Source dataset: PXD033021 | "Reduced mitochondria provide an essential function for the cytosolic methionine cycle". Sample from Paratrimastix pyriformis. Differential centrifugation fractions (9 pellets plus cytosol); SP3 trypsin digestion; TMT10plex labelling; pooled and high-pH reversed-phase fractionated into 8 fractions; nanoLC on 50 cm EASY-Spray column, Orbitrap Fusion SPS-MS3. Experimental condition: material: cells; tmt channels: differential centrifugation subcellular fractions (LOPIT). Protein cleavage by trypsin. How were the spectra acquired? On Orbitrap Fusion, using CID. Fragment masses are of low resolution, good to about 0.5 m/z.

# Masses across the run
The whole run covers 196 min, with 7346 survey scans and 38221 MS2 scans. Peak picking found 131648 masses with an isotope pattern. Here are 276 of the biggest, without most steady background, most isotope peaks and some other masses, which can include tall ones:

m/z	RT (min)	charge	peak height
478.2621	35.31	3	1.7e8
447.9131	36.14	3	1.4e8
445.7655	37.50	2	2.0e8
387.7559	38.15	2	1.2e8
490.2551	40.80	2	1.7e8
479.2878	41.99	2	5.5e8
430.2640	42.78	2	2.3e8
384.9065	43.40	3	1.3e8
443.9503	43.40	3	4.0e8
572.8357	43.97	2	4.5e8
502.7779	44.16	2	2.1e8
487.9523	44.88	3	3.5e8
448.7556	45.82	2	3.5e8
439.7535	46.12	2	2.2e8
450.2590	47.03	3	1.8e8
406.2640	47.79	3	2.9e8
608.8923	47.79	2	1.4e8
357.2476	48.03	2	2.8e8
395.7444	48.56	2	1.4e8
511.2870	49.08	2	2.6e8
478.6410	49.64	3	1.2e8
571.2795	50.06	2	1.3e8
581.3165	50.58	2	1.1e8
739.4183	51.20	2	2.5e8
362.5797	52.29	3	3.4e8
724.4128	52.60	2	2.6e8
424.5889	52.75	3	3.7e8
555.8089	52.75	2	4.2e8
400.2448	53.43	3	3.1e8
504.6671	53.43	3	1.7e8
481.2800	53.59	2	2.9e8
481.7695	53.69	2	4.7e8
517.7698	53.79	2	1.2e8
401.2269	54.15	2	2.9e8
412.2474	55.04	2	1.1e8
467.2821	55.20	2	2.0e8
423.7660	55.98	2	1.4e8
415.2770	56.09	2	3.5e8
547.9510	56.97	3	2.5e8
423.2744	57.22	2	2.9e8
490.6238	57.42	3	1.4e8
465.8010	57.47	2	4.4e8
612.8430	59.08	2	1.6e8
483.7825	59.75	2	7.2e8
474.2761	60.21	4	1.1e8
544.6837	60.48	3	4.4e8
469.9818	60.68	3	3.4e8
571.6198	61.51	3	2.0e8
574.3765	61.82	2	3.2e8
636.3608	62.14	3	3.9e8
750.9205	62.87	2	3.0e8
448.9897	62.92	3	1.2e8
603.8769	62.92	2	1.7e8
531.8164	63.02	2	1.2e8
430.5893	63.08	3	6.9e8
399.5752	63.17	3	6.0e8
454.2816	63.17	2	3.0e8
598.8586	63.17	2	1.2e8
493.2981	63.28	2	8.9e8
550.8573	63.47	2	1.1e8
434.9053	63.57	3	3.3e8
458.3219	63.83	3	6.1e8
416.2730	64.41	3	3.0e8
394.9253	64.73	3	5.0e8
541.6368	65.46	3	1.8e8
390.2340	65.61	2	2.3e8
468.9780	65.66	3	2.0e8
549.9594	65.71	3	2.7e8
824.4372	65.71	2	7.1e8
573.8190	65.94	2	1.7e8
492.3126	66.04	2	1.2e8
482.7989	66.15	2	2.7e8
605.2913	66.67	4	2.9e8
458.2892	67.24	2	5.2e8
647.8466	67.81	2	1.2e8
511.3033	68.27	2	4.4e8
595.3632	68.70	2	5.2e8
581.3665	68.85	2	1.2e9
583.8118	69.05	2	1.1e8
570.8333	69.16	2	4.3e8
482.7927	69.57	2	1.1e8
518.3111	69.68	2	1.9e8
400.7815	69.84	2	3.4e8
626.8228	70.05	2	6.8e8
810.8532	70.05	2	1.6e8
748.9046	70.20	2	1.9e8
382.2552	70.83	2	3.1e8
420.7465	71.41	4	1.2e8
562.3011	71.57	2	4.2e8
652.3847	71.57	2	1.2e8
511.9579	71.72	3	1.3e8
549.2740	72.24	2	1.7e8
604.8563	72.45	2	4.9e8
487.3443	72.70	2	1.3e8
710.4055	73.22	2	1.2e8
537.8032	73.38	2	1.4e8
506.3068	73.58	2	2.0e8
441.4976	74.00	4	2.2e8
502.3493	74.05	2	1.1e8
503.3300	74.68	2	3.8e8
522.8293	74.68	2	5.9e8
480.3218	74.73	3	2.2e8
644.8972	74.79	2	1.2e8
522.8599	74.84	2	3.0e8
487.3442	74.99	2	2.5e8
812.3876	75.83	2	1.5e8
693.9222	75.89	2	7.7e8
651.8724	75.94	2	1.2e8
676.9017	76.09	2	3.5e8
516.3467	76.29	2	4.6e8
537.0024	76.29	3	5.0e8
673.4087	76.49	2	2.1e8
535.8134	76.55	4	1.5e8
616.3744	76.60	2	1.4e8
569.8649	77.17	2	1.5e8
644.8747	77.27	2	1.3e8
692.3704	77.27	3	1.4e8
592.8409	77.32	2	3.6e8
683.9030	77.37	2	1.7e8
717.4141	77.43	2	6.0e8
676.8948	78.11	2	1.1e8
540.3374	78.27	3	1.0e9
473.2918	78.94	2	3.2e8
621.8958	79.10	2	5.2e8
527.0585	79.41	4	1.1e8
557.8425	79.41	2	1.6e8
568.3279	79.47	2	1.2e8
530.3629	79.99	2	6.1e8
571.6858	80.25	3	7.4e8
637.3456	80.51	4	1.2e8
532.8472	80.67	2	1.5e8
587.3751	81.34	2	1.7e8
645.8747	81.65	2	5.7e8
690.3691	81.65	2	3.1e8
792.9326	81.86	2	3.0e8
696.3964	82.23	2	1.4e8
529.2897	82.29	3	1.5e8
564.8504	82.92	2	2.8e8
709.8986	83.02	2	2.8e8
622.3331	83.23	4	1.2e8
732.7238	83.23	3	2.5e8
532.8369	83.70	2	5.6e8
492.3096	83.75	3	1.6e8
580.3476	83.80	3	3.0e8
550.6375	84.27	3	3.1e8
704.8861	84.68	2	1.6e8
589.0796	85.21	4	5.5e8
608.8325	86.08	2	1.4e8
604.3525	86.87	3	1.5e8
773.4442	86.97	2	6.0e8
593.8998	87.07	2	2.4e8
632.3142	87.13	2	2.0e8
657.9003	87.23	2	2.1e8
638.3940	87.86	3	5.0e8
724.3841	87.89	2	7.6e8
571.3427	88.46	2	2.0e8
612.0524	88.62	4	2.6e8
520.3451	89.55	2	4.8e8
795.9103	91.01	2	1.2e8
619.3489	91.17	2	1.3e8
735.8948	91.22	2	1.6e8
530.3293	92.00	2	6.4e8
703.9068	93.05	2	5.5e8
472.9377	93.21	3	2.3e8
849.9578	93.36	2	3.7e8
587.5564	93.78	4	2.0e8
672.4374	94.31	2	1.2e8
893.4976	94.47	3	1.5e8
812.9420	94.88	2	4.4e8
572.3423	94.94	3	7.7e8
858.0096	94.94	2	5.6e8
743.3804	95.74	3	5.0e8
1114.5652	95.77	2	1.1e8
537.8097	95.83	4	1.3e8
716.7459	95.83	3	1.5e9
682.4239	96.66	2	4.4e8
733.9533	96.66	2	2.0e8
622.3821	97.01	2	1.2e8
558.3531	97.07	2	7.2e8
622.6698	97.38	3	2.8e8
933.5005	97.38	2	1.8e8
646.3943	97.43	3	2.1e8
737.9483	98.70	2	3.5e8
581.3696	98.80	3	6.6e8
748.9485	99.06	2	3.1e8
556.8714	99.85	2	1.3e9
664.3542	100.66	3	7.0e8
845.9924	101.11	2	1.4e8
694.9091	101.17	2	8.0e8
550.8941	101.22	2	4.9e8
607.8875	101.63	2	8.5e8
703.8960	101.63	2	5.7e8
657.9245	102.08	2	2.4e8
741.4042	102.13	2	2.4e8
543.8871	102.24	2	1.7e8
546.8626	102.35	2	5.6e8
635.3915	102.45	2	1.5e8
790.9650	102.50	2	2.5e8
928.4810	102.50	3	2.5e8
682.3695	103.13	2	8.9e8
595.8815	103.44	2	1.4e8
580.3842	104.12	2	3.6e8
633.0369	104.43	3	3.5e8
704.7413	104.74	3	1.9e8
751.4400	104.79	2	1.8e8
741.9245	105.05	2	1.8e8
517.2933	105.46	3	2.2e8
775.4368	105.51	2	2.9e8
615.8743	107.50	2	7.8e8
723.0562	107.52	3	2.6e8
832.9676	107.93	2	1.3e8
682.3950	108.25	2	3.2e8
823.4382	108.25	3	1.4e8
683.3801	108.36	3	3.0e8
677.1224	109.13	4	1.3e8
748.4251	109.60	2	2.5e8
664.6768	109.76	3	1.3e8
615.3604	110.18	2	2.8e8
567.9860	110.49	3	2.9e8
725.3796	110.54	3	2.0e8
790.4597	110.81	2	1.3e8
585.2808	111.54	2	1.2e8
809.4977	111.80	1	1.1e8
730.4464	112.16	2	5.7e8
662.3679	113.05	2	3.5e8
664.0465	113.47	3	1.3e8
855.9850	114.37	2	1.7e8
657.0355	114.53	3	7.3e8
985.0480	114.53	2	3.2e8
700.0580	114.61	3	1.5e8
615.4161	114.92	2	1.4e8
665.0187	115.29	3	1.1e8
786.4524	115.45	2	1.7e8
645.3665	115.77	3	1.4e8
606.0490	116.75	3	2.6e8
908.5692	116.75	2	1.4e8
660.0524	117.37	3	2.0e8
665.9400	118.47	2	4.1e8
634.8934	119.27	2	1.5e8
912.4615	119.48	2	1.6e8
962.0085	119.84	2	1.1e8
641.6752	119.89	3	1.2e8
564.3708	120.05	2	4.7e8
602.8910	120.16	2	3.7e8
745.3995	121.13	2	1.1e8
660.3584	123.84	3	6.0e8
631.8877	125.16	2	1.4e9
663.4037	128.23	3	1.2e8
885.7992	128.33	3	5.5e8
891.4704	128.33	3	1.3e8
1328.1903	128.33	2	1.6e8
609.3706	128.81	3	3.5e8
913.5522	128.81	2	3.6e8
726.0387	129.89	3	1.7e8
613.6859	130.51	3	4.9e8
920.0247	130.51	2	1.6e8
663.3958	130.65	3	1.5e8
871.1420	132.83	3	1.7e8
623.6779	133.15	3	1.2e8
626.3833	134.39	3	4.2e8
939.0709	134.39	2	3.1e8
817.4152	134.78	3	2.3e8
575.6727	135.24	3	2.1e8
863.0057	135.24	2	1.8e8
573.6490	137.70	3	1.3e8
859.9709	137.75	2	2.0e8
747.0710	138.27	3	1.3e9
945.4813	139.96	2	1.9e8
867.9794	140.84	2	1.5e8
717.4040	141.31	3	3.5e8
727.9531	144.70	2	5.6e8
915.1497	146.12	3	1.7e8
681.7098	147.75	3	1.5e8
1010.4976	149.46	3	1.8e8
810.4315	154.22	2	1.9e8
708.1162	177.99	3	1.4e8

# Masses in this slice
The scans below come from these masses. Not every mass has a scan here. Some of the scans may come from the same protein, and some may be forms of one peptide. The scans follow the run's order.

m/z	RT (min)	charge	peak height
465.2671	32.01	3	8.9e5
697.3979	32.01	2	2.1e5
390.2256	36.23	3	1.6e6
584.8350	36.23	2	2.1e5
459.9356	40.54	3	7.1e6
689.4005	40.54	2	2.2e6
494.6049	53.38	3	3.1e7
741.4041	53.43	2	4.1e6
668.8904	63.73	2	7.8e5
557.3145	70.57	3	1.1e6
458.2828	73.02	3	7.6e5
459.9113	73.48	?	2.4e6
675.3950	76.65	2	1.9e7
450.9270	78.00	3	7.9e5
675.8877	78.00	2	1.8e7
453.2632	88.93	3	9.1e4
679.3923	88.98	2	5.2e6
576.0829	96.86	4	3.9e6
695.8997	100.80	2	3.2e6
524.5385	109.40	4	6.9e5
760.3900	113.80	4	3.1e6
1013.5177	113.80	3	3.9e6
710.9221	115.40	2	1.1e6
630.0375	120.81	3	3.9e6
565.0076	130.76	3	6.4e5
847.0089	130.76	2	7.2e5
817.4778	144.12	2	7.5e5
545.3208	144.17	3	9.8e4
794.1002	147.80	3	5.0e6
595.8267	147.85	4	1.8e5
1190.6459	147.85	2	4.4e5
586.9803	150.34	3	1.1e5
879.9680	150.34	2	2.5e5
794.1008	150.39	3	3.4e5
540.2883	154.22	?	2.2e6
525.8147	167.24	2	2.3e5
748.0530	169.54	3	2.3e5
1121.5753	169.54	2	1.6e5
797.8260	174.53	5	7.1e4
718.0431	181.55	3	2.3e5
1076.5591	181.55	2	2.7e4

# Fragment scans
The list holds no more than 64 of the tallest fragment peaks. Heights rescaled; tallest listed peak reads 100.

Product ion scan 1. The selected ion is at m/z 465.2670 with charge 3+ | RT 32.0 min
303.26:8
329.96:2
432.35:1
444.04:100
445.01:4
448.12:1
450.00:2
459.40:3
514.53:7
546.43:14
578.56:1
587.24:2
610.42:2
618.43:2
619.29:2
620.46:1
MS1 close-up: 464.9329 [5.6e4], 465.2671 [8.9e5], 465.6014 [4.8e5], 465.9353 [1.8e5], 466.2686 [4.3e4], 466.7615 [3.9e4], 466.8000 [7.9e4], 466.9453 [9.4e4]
What each peak is: 303.26 is y2 +QR, 546.43 is b5++, 610.42 is b6++ +Q, 459.40 is precursor-H2O+++
Possible sequences:
1) [+229.1629]-K[+229.1629]VM[+15.9949]EEQR - high, 90%

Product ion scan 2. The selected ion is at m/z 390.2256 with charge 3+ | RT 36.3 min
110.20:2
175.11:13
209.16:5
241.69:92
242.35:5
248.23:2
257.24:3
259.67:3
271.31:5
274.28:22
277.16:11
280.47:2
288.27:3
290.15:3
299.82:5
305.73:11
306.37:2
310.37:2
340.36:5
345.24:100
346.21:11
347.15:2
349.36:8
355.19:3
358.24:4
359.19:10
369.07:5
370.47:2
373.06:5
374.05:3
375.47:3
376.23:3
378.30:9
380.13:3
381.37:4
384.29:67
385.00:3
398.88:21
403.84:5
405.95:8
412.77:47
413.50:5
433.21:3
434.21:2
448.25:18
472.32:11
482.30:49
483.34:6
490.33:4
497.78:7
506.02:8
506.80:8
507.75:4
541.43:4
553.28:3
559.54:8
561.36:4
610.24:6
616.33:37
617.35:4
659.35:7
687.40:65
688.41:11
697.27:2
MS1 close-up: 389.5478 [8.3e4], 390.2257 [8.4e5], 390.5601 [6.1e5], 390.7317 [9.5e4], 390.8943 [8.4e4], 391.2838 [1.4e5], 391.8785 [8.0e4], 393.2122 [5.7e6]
What each peak is: 175.11 is y1 +R, 274.28 is y2 +V, 345.24 is y3 +A, 482.30 is y4 +H, 241.69 is y4++, 553.28 is y5 +A, 277.16 is y5++, 305.73 is y6++ +G, 359.19 is b1 +[+229.1629]-E, 472.32 is b2 +L, 616.33 is b4 +SG, 687.40 is b5 +A, 412.77 is b6++ +H, 448.25 is b7++ +A, 497.78 is b8++ +V, 384.29 is precursor-H2O+++, 483.34 is y4 isotope, 617.35 is b4 isotope, 688.41 is b5 isotope
Possible sequences:
1) [+229.1629]-ELSGAHAVR - very high, 99%

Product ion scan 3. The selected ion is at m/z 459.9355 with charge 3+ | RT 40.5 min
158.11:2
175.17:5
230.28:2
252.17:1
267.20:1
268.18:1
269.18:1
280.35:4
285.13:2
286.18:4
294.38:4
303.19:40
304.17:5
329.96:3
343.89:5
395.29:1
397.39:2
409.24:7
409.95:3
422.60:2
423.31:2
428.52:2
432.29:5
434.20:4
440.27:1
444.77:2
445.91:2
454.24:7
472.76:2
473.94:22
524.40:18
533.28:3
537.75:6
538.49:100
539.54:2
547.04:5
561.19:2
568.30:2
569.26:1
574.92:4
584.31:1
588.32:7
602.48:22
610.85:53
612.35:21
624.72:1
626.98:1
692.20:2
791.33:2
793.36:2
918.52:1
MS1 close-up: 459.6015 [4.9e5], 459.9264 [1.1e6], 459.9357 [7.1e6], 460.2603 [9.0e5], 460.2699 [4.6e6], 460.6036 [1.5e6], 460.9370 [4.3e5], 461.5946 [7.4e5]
Relative to scan 1, the neutral mass is about 15.99 Da lighter. Shared peaks include scan 1's y2. Shifted by that mass, divided by the ion's charge: scan 1's b5++ to 538.49, b6++ to 602.48.
What each peak is: 175.17 is y1 +R, 303.19 is y2 +Q, 432.29 is y3 +E, 791.33 is y6 +VME, 294.38 is b1++ +[+229.1629]-K[+229.1629], 343.89 is b2++ +V, 473.94 is b4++ +ME, 538.49 is b5++ +E, 602.48 is b6++ +Q, 285.13 is y2-H2O, 286.18 is y2-NH3, 454.24 is precursor-H2O+++
Possible sequences:
1) [+229.1629]-K[+229.1629]VMEEQR - very high, 99%

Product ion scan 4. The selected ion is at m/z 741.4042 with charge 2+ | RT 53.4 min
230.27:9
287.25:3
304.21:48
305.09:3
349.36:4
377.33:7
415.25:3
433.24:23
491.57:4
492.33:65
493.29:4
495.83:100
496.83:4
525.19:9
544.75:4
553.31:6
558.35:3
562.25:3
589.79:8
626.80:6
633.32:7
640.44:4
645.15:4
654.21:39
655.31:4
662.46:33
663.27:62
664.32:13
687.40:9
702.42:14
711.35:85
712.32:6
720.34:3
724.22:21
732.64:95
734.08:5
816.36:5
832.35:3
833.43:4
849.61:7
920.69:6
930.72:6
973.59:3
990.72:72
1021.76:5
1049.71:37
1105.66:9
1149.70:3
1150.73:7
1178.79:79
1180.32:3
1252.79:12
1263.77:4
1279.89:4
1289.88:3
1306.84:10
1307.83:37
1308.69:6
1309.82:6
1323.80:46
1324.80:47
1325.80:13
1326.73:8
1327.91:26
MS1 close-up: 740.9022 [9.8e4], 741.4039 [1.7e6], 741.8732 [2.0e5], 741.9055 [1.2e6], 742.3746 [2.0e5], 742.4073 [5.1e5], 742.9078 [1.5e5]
What each peak is: 304.21 is y2 +ER, 433.24 is y3 +E, 562.25 is y4 +E, 633.32 is y5 +A, 990.72 is y6 +K[+229.1629], 495.83 is y6++, 1105.66 is y7 +D, 553.31 is y7++, 377.33 is b1 +[+229.1629]-F, 492.33 is b2 +D, 849.61 is b3 +K[+229.1629], 920.69 is b4 +A, 1049.71 is b5 +E, 1178.79 is b6 +E, 589.79 is b6++, 1307.83 is b7 +E, 287.25 is y2-NH3, 415.25 is y3-H2O, 973.59 is y6-NH3, 1289.88 is b7-H2O, 349.36 is a1, 1021.76 is a5, 1150.73 is a6, 732.64 is precursor-H2O++, 493.29 is b2 isotope, 1308.69 is b7 isotope
Possible sequences:
1) [+229.1629]-FDK[+229.1629]AEEER - very high, 99%

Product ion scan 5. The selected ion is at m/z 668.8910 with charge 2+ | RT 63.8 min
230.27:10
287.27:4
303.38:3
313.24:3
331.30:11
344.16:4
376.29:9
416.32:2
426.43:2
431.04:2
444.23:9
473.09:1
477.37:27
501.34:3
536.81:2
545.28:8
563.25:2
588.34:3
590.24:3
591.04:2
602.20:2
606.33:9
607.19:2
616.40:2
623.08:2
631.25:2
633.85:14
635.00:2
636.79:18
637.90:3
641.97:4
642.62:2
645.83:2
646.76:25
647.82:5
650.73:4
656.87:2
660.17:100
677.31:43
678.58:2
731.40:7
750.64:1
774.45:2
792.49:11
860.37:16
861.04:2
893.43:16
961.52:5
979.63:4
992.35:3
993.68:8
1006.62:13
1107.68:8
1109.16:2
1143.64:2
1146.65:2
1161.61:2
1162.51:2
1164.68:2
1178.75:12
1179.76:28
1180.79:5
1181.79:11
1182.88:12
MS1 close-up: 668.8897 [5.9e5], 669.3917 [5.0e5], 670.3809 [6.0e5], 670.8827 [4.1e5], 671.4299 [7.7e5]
What each peak is: 376.29 is y1 +K[+229.1629], 477.37 is y2 +T, 606.33 is y3 +E, 677.31 is y4 +A, 792.49 is y5 +D, 893.43 is y6 +T, 1006.62 is y7 +L, 331.30 is b1 +[+229.1629]-T, 444.23 is b2 +L, 545.28 is b3 +T, 731.40 is b5 +DA, 860.37 is b6 +E, 961.52 is b7 +T, 588.34 is y3-H2O, 426.43 is b2-H2O, 303.38 is a1, 416.32 is a2, 660.17 is precursor-H2O++, 607.19 is y3 isotope
Possible sequences:
1) [+229.1629]-TLTDAETK[+229.1629] - very high, 99%

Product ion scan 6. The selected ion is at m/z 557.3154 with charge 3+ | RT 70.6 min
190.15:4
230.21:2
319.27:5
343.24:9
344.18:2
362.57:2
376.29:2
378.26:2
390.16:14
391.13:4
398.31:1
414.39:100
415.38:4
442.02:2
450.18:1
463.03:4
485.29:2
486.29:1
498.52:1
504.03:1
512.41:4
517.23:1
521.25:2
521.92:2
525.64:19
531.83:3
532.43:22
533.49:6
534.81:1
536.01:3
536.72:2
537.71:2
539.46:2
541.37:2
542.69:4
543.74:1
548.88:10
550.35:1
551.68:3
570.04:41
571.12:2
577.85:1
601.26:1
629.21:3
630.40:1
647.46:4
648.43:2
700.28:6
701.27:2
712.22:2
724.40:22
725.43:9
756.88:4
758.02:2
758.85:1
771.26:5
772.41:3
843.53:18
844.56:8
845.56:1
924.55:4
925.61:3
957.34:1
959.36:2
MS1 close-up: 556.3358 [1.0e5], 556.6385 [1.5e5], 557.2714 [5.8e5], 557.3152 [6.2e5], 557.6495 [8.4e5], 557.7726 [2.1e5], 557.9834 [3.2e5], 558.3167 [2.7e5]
What each peak is: 376.29 is y1 +K[+229.1629], 532.43 is y3 +GV, 647.46 is y4 +N[+0.9840], 843.53 is y6 +PV, 414.39 is b4++, 924.55 is b5 +P, 463.03 is b5++, 512.41 is b6++ +V, 570.04 is b7++ +N[+0.9840], 533.49 is y3 isotope, 648.43 is y4 isotope, 844.56 is y6 isotope, 925.61 is b5 isotope
Possible sequences:
1) [+229.1629]-YRYDPVN[+0.9840]GVK[+229.1629] - very high, 98%

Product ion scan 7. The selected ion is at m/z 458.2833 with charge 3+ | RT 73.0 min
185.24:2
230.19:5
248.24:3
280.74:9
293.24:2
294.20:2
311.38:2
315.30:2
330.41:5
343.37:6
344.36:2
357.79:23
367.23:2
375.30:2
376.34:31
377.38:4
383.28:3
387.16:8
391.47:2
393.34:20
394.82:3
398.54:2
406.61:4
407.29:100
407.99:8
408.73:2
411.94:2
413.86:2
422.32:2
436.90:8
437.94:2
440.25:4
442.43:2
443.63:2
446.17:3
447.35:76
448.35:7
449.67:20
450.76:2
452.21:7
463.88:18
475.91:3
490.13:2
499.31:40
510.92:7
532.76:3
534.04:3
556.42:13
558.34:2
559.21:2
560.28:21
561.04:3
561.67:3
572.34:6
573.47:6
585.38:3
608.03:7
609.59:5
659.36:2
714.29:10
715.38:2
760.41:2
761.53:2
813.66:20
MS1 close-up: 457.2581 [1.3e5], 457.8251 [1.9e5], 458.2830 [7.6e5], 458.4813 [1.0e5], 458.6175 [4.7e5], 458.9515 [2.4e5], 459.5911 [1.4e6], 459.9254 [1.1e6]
What each peak is: 376.34 is y1 +K[+229.1629], 447.35 is y2 +A, 560.28 is y3 +I, 280.74 is y3++, 330.41 is y4++ +V, 394.82 is y5++ +E, 585.38 is b3 +[+229.1629]-HFA, 714.29 is b4 +E, 357.79 is b4++, 813.66 is b5 +V, 407.29 is b5++, 463.88 is b6++ +I, 499.31 is b7++ +A, 377.38 is y1 isotope, 448.35 is y2 isotope, 715.38 is b4 isotope
Possible sequences:
1) [+229.1629]-HFAEVIAK[+229.1629] - very high, 99%

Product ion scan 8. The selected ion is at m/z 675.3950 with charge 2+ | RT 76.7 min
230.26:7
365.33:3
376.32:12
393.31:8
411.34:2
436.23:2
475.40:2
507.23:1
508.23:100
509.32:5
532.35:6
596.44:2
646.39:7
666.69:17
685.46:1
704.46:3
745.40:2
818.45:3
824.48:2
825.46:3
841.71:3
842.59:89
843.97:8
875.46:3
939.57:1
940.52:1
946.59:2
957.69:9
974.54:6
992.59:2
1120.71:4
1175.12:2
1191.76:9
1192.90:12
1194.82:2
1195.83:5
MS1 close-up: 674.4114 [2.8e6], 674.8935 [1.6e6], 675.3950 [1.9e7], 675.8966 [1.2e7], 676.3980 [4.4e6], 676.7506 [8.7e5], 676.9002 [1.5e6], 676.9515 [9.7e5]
What each peak is: 376.32 is y1 +K[+229.1629], 475.40 is y2 +V, 532.35 is y3 +G, 646.39 is y4 +N, 842.59 is y6 +PV, 957.69 is y7 +D, 393.31 is b1 +[+229.1629]-Y, 508.23 is b2 +D, 704.46 is b4 +PV, 818.45 is b5 +N, 875.46 is b6 +G, 974.54 is b7 +V, 825.46 is y6-NH3, 939.57 is y7-H2O, 365.33 is a1, 666.69 is precursor-H2O++, 509.32 is b2 isotope
Possible sequences:
1) [+229.1629]-YDPVNGVK[+229.1629] - very high, 99%

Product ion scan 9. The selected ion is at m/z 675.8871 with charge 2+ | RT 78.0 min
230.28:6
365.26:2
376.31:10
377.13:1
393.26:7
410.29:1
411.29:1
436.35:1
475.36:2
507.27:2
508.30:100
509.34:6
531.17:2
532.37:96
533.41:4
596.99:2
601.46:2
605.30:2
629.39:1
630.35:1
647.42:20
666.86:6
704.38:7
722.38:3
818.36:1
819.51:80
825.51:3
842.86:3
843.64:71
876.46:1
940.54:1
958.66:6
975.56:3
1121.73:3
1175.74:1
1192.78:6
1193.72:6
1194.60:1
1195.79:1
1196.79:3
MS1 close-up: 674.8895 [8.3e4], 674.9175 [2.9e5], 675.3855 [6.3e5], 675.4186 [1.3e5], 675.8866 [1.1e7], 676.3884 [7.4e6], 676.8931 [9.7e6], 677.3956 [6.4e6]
Compared with scan 8, this peptide measures about 0.98 Da heavier. Recurring here: that scan's b1, b2, b4, y1, y2 and y3.
What each peak is: 376.31 is y1 +K[+229.1629], 475.36 is y2 +V, 532.37 is y3 +G, 647.42 is y4 +N[+0.9840], 843.64 is y6 +PV, 958.66 is y7 +D, 393.26 is b1 +[+229.1629]-Y, 508.30 is b2 +D, 605.30 is b3 +P, 704.38 is b4 +V, 819.51 is b5 +N[+0.9840], 876.46 is b6 +G, 975.56 is b7 +V, 825.51 is y6-H2O, 940.54 is y7-H2O, 365.26 is a1, 666.86 is precursor-H2O++, 377.13 is y1 isotope, 509.34 is b2 isotope, 533.41 is y3 isotope
Possible sequences:
1) [+229.1629]-YDPVN[+0.9840]GVK[+229.1629] - very high, 99%

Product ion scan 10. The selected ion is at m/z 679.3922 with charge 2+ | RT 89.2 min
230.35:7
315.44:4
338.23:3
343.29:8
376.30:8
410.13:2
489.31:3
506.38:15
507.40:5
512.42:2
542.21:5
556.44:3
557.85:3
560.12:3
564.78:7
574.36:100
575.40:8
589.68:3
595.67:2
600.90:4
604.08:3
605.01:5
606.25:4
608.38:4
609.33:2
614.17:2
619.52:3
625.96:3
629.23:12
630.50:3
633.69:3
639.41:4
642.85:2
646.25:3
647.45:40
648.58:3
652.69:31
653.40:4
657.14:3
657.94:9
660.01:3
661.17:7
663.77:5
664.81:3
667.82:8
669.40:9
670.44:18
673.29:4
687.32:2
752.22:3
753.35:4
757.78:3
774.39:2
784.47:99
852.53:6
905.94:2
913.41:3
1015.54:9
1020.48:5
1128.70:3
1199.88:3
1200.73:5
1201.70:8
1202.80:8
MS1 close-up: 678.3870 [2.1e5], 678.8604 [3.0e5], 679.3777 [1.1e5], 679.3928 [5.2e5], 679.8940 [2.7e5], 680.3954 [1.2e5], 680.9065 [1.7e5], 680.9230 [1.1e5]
What each peak is: 376.30 is y1 +K[+229.1629], 574.36 is y3 +PT, 852.53 is y5 +YD, 1015.54 is y6 +Y, 343.29 is b1 +[+229.1629]-L, 506.38 is b2 +Y, 669.40 is b3 +Y, 784.47 is b4 +D, 556.44 is y3-H2O, 670.44 is precursor-H2O++, 507.40 is b2 isotope, 575.40 is y3 isotope
Possible sequences:
1) [+229.1629]-LYYDPTK[+229.1629] - high, 95%

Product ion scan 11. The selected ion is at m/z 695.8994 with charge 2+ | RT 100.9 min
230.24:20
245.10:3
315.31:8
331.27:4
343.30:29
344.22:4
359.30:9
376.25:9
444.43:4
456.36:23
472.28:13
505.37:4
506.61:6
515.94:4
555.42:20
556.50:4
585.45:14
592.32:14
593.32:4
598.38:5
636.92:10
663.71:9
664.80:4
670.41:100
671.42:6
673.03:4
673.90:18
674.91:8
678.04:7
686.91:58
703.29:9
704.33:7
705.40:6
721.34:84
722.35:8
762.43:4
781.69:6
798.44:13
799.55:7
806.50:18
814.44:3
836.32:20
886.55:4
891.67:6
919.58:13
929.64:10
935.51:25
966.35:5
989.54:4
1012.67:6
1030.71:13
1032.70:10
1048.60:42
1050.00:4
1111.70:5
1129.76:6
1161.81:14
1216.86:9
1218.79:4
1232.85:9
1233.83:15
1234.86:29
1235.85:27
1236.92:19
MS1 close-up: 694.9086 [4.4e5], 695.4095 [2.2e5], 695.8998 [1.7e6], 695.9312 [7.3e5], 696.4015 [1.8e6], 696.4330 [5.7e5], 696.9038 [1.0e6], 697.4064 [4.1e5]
What each peak is: 721.34 is y6, 836.32 is y7 +D, 935.51 is y8 +V, 1048.60 is y9 +L, 343.30 is b1 +[+229.1629]-L, 456.36 is b2 +L, 555.42 is b3 +V, 670.41 is b4 +D, 798.44 is b5 +Q, 929.64 is b6 +M, 1030.71 is b7 +T, 1129.76 is b8 +V, 245.10 is y2-NH3, 703.29 is y6-H2O, 1012.67 is b7-H2O, 1111.70 is b8-H2O, 315.31 is a1, 686.91 is precursor-H2O++, 556.50 is b3 isotope, 671.42 is b4 isotope, 722.35 is y6 isotope, 799.55 is b5 isotope
Possible sequences:
1) [+229.1629]-LLVDQMTVSR - very high, 99%

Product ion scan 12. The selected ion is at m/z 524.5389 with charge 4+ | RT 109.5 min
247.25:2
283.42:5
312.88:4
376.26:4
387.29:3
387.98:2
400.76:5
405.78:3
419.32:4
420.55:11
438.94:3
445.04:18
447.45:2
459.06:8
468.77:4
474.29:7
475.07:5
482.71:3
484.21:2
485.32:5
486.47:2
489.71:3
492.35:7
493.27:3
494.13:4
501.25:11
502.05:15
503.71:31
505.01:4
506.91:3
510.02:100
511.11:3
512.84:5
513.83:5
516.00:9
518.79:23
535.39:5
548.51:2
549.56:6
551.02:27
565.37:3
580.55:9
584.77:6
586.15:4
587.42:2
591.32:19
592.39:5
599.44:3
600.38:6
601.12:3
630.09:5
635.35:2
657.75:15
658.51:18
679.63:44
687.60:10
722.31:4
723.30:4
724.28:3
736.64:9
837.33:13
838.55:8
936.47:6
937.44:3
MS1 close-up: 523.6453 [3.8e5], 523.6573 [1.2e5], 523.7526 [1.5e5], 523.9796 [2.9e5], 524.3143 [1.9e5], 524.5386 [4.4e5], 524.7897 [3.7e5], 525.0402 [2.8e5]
What each peak is: none made
Possible sequences: unassigned

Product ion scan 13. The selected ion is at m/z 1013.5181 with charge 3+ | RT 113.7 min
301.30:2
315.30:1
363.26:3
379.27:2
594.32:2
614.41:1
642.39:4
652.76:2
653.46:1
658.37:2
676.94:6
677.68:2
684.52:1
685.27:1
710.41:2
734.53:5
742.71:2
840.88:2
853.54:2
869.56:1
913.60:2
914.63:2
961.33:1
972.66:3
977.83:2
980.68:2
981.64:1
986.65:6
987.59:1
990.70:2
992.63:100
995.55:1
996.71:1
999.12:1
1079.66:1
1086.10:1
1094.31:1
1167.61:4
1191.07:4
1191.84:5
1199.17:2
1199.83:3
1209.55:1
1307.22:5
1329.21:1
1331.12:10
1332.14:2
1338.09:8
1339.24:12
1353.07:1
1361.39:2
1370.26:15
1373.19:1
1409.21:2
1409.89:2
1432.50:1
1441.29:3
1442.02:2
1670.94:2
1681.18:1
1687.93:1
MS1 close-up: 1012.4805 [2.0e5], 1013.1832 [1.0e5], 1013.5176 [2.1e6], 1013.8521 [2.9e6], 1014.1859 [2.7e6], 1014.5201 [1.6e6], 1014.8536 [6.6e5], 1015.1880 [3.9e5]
What each peak is: 363.26 is y3 +GMR, 676.94 is y9++, 734.53 is y10++ +D, 972.66 is y14++, 1191.07 is y18++
Possible sequences:
1) [+229.1629]-APM[+15.9949]IPNPEYTPDDK[+229.1629]LYLQDGMR - high, 85%
2) something unlisted - very low, 15%

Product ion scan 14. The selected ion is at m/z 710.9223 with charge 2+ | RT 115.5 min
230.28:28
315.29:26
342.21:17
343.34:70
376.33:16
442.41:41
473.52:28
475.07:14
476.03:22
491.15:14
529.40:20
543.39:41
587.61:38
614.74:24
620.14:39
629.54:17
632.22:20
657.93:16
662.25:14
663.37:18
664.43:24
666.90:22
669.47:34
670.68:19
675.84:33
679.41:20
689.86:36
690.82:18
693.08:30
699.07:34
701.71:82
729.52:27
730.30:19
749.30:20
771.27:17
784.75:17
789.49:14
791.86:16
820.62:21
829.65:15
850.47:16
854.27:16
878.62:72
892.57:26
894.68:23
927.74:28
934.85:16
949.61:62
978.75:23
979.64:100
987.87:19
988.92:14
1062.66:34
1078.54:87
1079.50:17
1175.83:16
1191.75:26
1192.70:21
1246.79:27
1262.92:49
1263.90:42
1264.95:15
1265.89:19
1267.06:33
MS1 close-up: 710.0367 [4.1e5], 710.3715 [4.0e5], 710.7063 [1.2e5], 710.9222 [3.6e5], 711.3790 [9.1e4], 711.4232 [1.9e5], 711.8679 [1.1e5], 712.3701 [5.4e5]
What each peak is: 543.39 is y5, 729.52 is y7 +GE, 892.57 is y8 +Y, 979.64 is y9 +S, 1078.54 is y10 +V, 343.34 is b1 +[+229.1629]-L, 442.41 is b2 +V, 529.40 is b3 +S, 878.62 is b6 +YGE, 949.61 is b7 +A, 1062.66 is b8 +I, 1175.83 is b9 +L, 1246.79 is b10 +A, 315.29 is a1, 664.43 is a4, 701.71 is precursor-H2O++, 1079.50 is y10 isotope
Possible sequences:
1) [+229.1629]-LVSYGEAILAR - very high, 99%

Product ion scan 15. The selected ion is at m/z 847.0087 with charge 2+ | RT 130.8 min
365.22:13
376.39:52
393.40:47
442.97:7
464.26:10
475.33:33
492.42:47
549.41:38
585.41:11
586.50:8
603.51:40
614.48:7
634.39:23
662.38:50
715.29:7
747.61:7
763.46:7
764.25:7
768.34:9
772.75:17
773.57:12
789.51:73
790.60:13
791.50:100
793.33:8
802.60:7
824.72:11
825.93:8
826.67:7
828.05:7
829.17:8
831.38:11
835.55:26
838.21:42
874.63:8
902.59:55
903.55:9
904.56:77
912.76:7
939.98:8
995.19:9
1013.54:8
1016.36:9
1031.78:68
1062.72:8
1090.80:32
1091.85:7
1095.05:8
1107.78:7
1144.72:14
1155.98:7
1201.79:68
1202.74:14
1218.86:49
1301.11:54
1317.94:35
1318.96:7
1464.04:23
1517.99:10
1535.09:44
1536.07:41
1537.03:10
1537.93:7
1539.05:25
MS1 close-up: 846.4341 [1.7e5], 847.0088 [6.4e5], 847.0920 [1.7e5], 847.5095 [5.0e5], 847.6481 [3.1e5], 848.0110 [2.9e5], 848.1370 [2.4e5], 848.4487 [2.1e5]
What each peak is: 376.39 is y1 +K[+229.1629], 475.33 is y2 +V, 603.51 is y3 +Q, 789.51 is y4 +W, 902.59 is y5 +I, 1031.78 is y6 +E, 1144.72 is y7 +I, 1201.79 is y8 +G, 1301.11 is y9 +V, 393.40 is b1 +[+229.1629]-Y, 492.42 is b2 +V, 549.41 is b3 +G, 662.38 is b4 +I, 791.50 is b5 +E, 904.56 is b6 +I, 1090.80 is b7 +W, 1218.86 is b8 +Q, 1317.94 is b9 +V, 585.41 is y3-H2O, 365.22 is a1, 464.26 is a2, 634.39 is a4, 763.46 is a5, 1062.72 is a7, 838.21 is precursor-H2O++, 790.60 is y4 isotope, 903.55 is y5 isotope, 1091.85 is b7 isotope, 1202.74 is y8 isotope, 1318.96 is b9 isotope
Possible sequences:
1) [+229.1629]-YVGIEIWQVK[+229.1629] - very high, 99%

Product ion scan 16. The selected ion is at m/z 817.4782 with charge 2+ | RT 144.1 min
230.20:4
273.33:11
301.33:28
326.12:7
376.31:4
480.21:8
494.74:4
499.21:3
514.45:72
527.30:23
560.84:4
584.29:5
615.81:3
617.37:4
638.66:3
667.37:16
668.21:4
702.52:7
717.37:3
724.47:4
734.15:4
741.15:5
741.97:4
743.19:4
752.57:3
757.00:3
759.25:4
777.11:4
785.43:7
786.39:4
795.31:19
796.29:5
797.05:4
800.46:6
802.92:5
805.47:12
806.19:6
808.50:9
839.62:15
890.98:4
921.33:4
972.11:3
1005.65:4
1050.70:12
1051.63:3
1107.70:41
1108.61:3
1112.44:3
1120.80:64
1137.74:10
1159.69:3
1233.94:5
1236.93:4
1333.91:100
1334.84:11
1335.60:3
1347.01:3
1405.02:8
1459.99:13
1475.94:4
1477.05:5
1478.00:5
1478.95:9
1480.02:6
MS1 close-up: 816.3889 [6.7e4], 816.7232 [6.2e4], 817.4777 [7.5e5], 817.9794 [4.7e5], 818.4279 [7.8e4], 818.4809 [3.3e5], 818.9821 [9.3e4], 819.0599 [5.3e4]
What each peak is: 514.45 is y4, 839.62 is y7 +PLD, 1050.70 is y9 +PN, 1107.70 is y10 +G, 1236.93 is y11 +E, 1333.91 is y12 +P, 667.37 is y12++, 301.33 is b1 +[+229.1629]-A, 527.30 is b3 +PE, 584.29 is b4 +G, 795.31 is b6 +PN, 1005.65 is b8 +PL, 1120.80 is b9 +D, 1347.01 is b11 +LL, 1459.99 is b12 +L, 724.47 is y6-H2O, 273.33 is a1, 808.50 is precursor-H2O++, 796.29 is b6 isotope, 1051.63 is y9 isotope, 1108.61 is y10 isotope, 1334.84 is y12 isotope
Possible sequences:
1) [+229.1629]-APEGPNPLDLLLR - very high, 99%

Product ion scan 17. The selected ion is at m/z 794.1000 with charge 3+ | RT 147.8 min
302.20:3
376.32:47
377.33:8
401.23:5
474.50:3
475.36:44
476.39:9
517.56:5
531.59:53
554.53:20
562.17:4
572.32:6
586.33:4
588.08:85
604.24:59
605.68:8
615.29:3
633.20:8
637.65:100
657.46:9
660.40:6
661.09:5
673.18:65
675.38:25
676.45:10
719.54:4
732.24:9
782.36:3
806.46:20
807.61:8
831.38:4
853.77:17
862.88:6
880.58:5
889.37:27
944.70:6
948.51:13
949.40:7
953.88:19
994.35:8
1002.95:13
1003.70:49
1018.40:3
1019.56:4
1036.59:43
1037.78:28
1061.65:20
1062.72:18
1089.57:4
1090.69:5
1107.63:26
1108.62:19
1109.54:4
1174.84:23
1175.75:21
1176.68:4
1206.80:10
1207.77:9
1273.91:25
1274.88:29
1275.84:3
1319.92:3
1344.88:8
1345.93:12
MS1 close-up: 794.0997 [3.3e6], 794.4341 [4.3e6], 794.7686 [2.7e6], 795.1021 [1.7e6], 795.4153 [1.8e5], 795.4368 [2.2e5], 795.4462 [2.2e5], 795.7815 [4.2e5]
What each peak is: 376.32 is y1 +K[+229.1629], 475.36 is y2 +V, 675.38 is y4 +AE, 806.46 is y5 +M, 1036.59 is y7 +N[+0.9840]D, 1107.63 is y8 +A, 1206.80 is y9 +V, 660.40 is y10++ +I, 831.38 is y13++ +DNI, 572.32 is b4, 719.54 is b5 +F, 948.51 is b7 +DN, 1061.65 is b8 +I, 531.59 is b8++, 1174.84 is b9 +I, 588.08 is b9++, 1273.91 is b10 +V, 637.65 is b10++, 1344.88 is b11 +A, 673.18 is b11++, 853.77 is b14++ +N[+0.9840]DM, 889.37 is b15++ +A, 953.88 is b16++ +E, 1002.95 is b17++ +V, 586.33 is y3-H2O, 657.46 is y4-H2O, 1019.56 is y7-NH3, 1089.57 is y8-H2O, 944.70 is b16-H2O++, 554.53 is y8++ or b4-H2O, 604.24 is y9++ or y3, 377.33 is y1 isotope, 476.39 is y2 isotope, 676.45 is y4 isotope, 807.61 is y5 isotope, 949.40 is b7 isotope, 1037.78 is y7 isotope, 1108.62 is y8 isotope, 1175.75 is b9 isotope, 1207.77 is y9 isotope
Possible sequences:
1) [+229.1629]-AGTIFDNIIVAN[+0.9840]DMAEVK[+229.1629] - high, 95%

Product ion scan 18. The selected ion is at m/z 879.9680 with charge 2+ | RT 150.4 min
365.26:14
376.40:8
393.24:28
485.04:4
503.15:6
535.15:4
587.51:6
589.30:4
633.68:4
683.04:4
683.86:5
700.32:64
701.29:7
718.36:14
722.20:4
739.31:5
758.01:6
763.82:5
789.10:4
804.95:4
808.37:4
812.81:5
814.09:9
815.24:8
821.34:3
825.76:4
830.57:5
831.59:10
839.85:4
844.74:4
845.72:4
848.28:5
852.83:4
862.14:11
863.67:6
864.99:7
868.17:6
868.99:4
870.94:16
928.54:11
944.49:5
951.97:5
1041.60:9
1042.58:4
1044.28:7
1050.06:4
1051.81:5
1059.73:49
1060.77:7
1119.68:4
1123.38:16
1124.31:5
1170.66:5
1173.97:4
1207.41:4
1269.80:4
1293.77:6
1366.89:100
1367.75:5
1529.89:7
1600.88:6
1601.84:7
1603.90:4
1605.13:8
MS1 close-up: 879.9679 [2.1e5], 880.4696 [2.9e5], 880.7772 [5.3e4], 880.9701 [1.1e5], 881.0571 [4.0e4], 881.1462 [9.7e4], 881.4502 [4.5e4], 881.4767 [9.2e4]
What each peak is: 700.32 is y6, 928.54 is y8 +LD, 1041.60 is y9 +I, 1170.66 is y10 +E, 1269.80 is y11 +V, 1366.89 is y12 +P, 393.24 is b1 +[+229.1629]-Y, 589.30 is b3 +PV, 718.36 is b4 +E, 831.59 is b5 +I, 944.49 is b6 +L, 1059.73 is b7 +D, 1293.77 is b9 +FS, 365.26 is a1, 870.94 is precursor-H2O++, 701.29 is y6 isotope, 1042.58 is y9 isotope, 1060.77 is b7 isotope, 1367.75 is y12 isotope
Possible sequences:
1) [+229.1629]-YPVEILDFSFSGR - very high, 99%

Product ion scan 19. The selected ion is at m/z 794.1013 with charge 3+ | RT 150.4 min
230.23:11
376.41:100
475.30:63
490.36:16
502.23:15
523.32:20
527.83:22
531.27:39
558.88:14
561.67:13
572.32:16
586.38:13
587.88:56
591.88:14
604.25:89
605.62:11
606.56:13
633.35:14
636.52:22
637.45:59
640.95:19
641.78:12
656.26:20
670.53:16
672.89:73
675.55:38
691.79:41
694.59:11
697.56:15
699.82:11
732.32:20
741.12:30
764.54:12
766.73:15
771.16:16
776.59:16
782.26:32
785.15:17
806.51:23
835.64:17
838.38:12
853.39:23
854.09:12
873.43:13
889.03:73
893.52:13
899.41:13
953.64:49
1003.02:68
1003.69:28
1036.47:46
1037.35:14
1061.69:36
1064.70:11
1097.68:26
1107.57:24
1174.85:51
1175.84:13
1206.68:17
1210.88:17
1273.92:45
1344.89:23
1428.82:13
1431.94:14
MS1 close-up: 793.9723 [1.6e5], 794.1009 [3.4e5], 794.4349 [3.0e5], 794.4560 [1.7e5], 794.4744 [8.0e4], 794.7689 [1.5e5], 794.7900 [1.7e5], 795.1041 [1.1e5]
The same precursor as scan 17, but 3 min later. Shared peaks include that scan's b17++, y1, y2, y4, y5, y7, y8 and y9.
What each peak is: 376.41 is y1 +K[+229.1629], 475.30 is y2 +V, 675.55 is y4 +AE, 806.51 is y5 +M, 1036.47 is y7 +N[+0.9840]D, 1107.57 is y8 +A, 1206.68 is y9 +V, 572.32 is b4, 1061.69 is b8, 1174.85 is b9 +I, 587.88 is b9++, 1273.92 is b10 +V, 637.45 is b10++, 1344.89 is b11 +A, 672.89 is b11++, 853.39 is b14++ +N[+0.9840]DM, 889.03 is b15++ +A, 953.64 is b16++ +E, 1003.02 is b17++ +V, 604.25 is y9++ or y3, 1037.35 is y7 isotope, 1175.84 is b9 isotope
Possible sequences:
1) [+229.1629]-AGTIFDNIIVAN[+0.9840]DMAEVK[+229.1629] - high, 95%

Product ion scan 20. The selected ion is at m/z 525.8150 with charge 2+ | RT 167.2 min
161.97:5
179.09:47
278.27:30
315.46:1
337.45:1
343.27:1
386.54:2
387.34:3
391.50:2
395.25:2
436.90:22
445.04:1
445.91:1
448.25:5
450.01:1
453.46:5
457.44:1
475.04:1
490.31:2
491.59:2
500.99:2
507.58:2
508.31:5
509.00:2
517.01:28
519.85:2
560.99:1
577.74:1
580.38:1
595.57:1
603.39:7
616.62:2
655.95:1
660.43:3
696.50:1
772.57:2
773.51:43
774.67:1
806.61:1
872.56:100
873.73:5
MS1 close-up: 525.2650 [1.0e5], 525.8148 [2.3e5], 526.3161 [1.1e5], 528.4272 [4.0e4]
What each peak is: 179.09 is y1 +C[+57.0215], 278.27 is y2 +V, 448.25 is y4 +GL, 490.31 is b2 +[+229.1629]-LF, 603.39 is b3 +L, 660.43 is b4 +G, 773.51 is b5 +L, 872.56 is b6 +V, 161.97 is y1-NH3, 517.01 is precursor-H2O++, 774.67 is b5 isotope, 873.73 is b6 isotope
Possible sequences:
1) [+229.1629]-LFLGLVC[+57.0215] - very high, 99%

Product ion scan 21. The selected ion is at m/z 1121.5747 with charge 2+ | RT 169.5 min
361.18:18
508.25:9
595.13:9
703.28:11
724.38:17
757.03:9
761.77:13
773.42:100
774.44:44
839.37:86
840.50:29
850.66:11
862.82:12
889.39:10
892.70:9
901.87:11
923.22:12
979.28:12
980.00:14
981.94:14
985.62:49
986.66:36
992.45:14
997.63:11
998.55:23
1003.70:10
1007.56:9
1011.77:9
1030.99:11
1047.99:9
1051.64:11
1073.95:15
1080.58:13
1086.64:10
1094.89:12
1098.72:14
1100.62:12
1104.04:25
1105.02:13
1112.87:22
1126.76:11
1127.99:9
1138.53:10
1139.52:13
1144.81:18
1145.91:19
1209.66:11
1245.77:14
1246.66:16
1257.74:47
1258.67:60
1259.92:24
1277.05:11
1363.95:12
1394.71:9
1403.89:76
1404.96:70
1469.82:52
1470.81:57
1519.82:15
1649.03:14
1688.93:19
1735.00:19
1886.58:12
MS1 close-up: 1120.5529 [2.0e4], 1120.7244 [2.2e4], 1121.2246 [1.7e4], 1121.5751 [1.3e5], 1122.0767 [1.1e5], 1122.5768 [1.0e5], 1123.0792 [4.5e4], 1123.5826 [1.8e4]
What each peak is: 773.42 is y7, 985.62 is y9 +PD, 1098.72 is y10 +L, 1245.77 is y11 +F, 1403.89 is y13 +GT, 1735.00 is y16 +SED, 361.18 is b1 +[+229.1629]-M, 508.25 is b2 +F, 724.38 is b4 +SE, 839.37 is b5 +D, 997.63 is b7 +GT, 1144.81 is b8 +F, 1257.74 is b9 +L, 1469.82 is b11 +PD, 1126.76 is b8-H2O, 1112.87 is precursor-H2O++, 774.44 is y7 isotope, 840.50 is b5 isotope, 986.66 is y9 isotope, 1404.96 is y13 isotope, 1470.81 is b11 isotope
Possible sequences:
1) [+229.1629]-MFSEDGTFLPDAFGPLLR - very high, 99%

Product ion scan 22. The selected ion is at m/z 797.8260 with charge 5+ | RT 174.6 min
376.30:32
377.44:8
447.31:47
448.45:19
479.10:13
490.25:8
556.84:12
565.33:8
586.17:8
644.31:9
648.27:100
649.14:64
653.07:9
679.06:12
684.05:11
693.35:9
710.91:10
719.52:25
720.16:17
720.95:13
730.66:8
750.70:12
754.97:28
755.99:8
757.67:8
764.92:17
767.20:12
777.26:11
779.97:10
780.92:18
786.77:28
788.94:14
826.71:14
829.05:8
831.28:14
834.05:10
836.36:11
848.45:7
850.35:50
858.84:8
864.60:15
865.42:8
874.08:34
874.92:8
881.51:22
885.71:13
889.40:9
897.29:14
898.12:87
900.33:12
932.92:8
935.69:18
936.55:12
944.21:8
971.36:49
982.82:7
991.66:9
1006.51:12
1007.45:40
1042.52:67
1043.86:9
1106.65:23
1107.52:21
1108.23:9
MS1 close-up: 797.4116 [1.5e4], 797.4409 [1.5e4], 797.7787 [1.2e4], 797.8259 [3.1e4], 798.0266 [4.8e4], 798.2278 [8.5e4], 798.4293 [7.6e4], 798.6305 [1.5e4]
What each peak is: 376.30 is y1 +K[+229.1629], 447.31 is y2 +A, 648.27 is y12++, 684.05 is y13++ +A, 719.52 is y14++ +A, 754.97 is y15++ +A, 829.05 is b14++, 1006.51 is b19++, 1042.52 is b20++ +A, 1106.65 is b21++ +E, 693.35 is b5-H2O or b11++, 377.44 is y1 isotope, 448.45 is y2 isotope
Possible sequences:
1) [+229.1629]-APELAVFEAEVEAAAAAAAAEPPAAAAPAPAPAEGSAAK[+229.1629] - low, 60%
2) something unlisted - low, 40%

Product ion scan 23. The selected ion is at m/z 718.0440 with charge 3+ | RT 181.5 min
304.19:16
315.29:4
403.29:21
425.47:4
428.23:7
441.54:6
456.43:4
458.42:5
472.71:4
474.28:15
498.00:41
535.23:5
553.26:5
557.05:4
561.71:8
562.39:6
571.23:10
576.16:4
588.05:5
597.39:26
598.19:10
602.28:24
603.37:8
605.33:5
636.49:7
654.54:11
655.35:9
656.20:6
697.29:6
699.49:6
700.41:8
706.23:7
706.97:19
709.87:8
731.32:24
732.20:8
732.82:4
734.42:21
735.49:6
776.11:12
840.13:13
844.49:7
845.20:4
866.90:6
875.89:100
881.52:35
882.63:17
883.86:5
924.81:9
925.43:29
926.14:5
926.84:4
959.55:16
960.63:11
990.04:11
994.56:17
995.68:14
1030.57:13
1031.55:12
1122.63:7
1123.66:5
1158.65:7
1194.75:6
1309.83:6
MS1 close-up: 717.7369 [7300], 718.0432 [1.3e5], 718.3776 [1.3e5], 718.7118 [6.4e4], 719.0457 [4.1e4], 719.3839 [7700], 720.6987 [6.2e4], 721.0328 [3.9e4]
What each peak is: 304.19 is y2 +ER, 403.29 is y3 +V, 474.28 is y4 +A, 602.28 is y5 +Q, 731.32 is y6 +E, 844.49 is y7 +L, 959.55 is y8 +D, 1030.57 is y9 +A, 1158.65 is y10 +Q, 636.49 is y11++ +L, 709.87 is y12++ +F, 458.42 is b2 +[+229.1629]-DL, 605.33 is b3 +F, 734.42 is b4 +E, 881.52 is b5 +F, 994.56 is b6 +L, 498.00 is b6++, 1122.63 is b7 +Q, 597.39 is b8++ +A, 776.11 is b11++ +DLE, 840.13 is b12++ +Q, 875.89 is b13++ +A, 925.43 is b14++ +V, 603.37 is y5 isotope, 732.20 is y6 isotope, 735.49 is b4 isotope, 882.63 is b5 isotope, 960.63 is y8 isotope, 1123.66 is b7 isotope
Possible sequences:
1) [+229.1629]-DLFEFLQADLEQAVER - very high, 99%

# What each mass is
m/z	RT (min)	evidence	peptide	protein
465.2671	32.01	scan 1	[+229.1629]-K[+229.1629]VM[+15.9949]EEQR	Calnexin 1 (A0ABQ8UFE8)
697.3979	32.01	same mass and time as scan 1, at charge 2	[+229.1629]-K[+229.1629]VM[+15.9949]EEQR	Calnexin 1 (A0ABQ8UFE8)
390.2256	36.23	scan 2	[+229.1629]-ELSGAHAVR	Flavodoxin-ferredoxin fusion protein (A0ABQ8UFS8)
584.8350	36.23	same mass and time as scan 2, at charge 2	[+229.1629]-ELSGAHAVR	Flavodoxin-ferredoxin fusion protein (A0ABQ8UFS8)
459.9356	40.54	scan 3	[+229.1629]-K[+229.1629]VMEEQR	Calnexin 1 (A0ABQ8UFE8)
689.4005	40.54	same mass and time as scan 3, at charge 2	[+229.1629]-K[+229.1629]VMEEQR	Calnexin 1 (A0ABQ8UFE8)
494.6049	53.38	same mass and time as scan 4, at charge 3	[+229.1629]-FDK[+229.1629]AEEER	Calnexin 1 (A0ABQ8UFE8)
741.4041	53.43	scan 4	[+229.1629]-FDK[+229.1629]AEEER	Calnexin 1 (A0ABQ8UFE8)
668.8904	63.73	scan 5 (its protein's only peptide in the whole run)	[+229.1629]-TLTDAETK[+229.1629]	Uncharacterized protein (A0ABQ8UTP7) (rests on one peptide)
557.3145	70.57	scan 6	[+229.1629]-YRYDPVN[+0.9840]GVK[+229.1629]	Flavodoxin-ferredoxin fusion protein (A0ABQ8UFS8)
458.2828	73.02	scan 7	[+229.1629]-HFAEVIAK[+229.1629]	Flavodoxin-ferredoxin fusion protein (A0ABQ8UFS8)
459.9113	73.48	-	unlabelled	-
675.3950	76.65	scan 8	[+229.1629]-YDPVNGVK[+229.1629]	Flavodoxin-ferredoxin fusion protein (A0ABQ8UFS8)
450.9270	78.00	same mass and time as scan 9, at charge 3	[+229.1629]-YDPVN[+0.9840]GVK[+229.1629]	Flavodoxin-ferredoxin fusion protein (A0ABQ8UFS8)
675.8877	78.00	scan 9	[+229.1629]-YDPVN[+0.9840]GVK[+229.1629]	Flavodoxin-ferredoxin fusion protein (A0ABQ8UFS8)
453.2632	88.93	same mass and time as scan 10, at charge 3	[+229.1629]-LYYDPTK[+229.1629]	RBR-type E3 ubiquitin transferase (A0ABQ8V0M3)
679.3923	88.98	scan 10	[+229.1629]-LYYDPTK[+229.1629]	RBR-type E3 ubiquitin transferase (A0ABQ8V0M3)
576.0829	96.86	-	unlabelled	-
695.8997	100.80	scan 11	[+229.1629]-LLVDQMTVSR	RBR-type E3 ubiquitin transferase (A0ABQ8V0M3)
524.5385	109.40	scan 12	unlabelled	-
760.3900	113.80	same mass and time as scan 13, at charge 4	[+229.1629]-APM[+15.9949]IPNPEYTPDDK[+229.1629]LYLQDGMR	Calnexin 1 (A0ABQ8UFE8)
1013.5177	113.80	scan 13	[+229.1629]-APM[+15.9949]IPNPEYTPDDK[+229.1629]LYLQDGMR	Calnexin 1 (A0ABQ8UFE8)
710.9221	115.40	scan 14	[+229.1629]-LVSYGEAILAR	TmcB/TmcC TPR repeats domain-containing protein (A0ABQ8UHF3)
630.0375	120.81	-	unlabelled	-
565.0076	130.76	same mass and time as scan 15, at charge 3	[+229.1629]-YVGIEIWQVK[+229.1629]	Calnexin 1 (A0ABQ8UFE8)
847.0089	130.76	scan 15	[+229.1629]-YVGIEIWQVK[+229.1629]	Calnexin 1 (A0ABQ8UFE8)
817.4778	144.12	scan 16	[+229.1629]-APEGPNPLDLLLR	NAD-dependent protein deacetylase sirtuin-2 (A0ABQ8UDP1)
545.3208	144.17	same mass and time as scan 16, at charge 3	[+229.1629]-APEGPNPLDLLLR	NAD-dependent protein deacetylase sirtuin-2 (A0ABQ8UDP1)
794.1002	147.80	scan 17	[+229.1629]-AGTIFDNIIVAN[+0.9840]DMAEVK[+229.1629]	Calnexin 1 (A0ABQ8UFE8)
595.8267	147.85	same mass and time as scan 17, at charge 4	[+229.1629]-AGTIFDNIIVAN[+0.9840]DMAEVK[+229.1629]	Calnexin 1 (A0ABQ8UFE8)
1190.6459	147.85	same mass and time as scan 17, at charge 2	[+229.1629]-AGTIFDNIIVAN[+0.9840]DMAEVK[+229.1629]	Calnexin 1 (A0ABQ8UFE8)
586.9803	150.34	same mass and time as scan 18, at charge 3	[+229.1629]-YPVEILDFSFSGR	TmcB/TmcC TPR repeats domain-containing protein (A0ABQ8UHF3)
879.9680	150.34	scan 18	[+229.1629]-YPVEILDFSFSGR	TmcB/TmcC TPR repeats domain-containing protein (A0ABQ8UHF3)
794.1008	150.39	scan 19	[+229.1629]-AGTIFDNIIVAN[+0.9840]DMAEVK[+229.1629]	Calnexin 1 (A0ABQ8UFE8)
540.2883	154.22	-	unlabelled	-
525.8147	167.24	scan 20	[+229.1629]-LFLGLVC[+57.0215]	Signal peptidase complex subunit 2 (A0ABQ8UFU5)
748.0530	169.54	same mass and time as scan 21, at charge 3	[+229.1629]-MFSEDGTFLPDAFGPLLR	Signal peptidase complex subunit 2 (A0ABQ8UFU5)
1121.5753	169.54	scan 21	[+229.1629]-MFSEDGTFLPDAFGPLLR	Signal peptidase complex subunit 2 (A0ABQ8UFU5)
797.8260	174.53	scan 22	[+229.1629]-APELAVFEAEVEAAAAAAAAEPPAAAAPAPAPAEGSAAK[+229.1629] (uncertain)	NAD-dependent protein deacetylase sirtuin-2 (A0ABQ8UDP1), if the peptide is right
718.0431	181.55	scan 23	[+229.1629]-DLFEFLQADLEQAVER	RBR-type E3 ubiquitin transferase (A0ABQ8V0M3)
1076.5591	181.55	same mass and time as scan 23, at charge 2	[+229.1629]-DLFEFLQADLEQAVER	RBR-type E3 ubiquitin transferase (A0ABQ8V0M3)

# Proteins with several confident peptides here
- Scans 1, 3, 4, 13, 15, 17 and 19: 5 peptides of Calnexin 1 (PAPYR_8154, A0ABQ8UFE8). These scans cover residues 330-379, 397-404 and 413-419 of its 877 residues.
- Scans 2, 6, 7, 8 and 9: 4 peptides of Flavodoxin-ferredoxin fusion protein (PAPYR_13542, A0ABQ8UFS8). These scans cover residues 16-32 and 261-270 of its 322 residues.
- Scans 10, 11 and 23: 3 peptides of RBR-type E3 ubiquitin transferase (PAPYR_625, A0ABQ8V0M3). These scans cover residues 232-241, 474-489 and 540-546 of its 589 residues.
- Scans 14 and 18: 2 peptides of TmcB/TmcC TPR repeats domain-containing protein (PAPYR_5647, A0ABQ8UHF3). These scans cover residues 34-46 and 533-543 of its 2258 residues.
- Scans 20 and 21: 2 peptides of Signal peptidase complex subunit 2 (PAPYR_6265, A0ABQ8UFU5). These scans cover residues 46-52 and 146-163 of its 175 residues.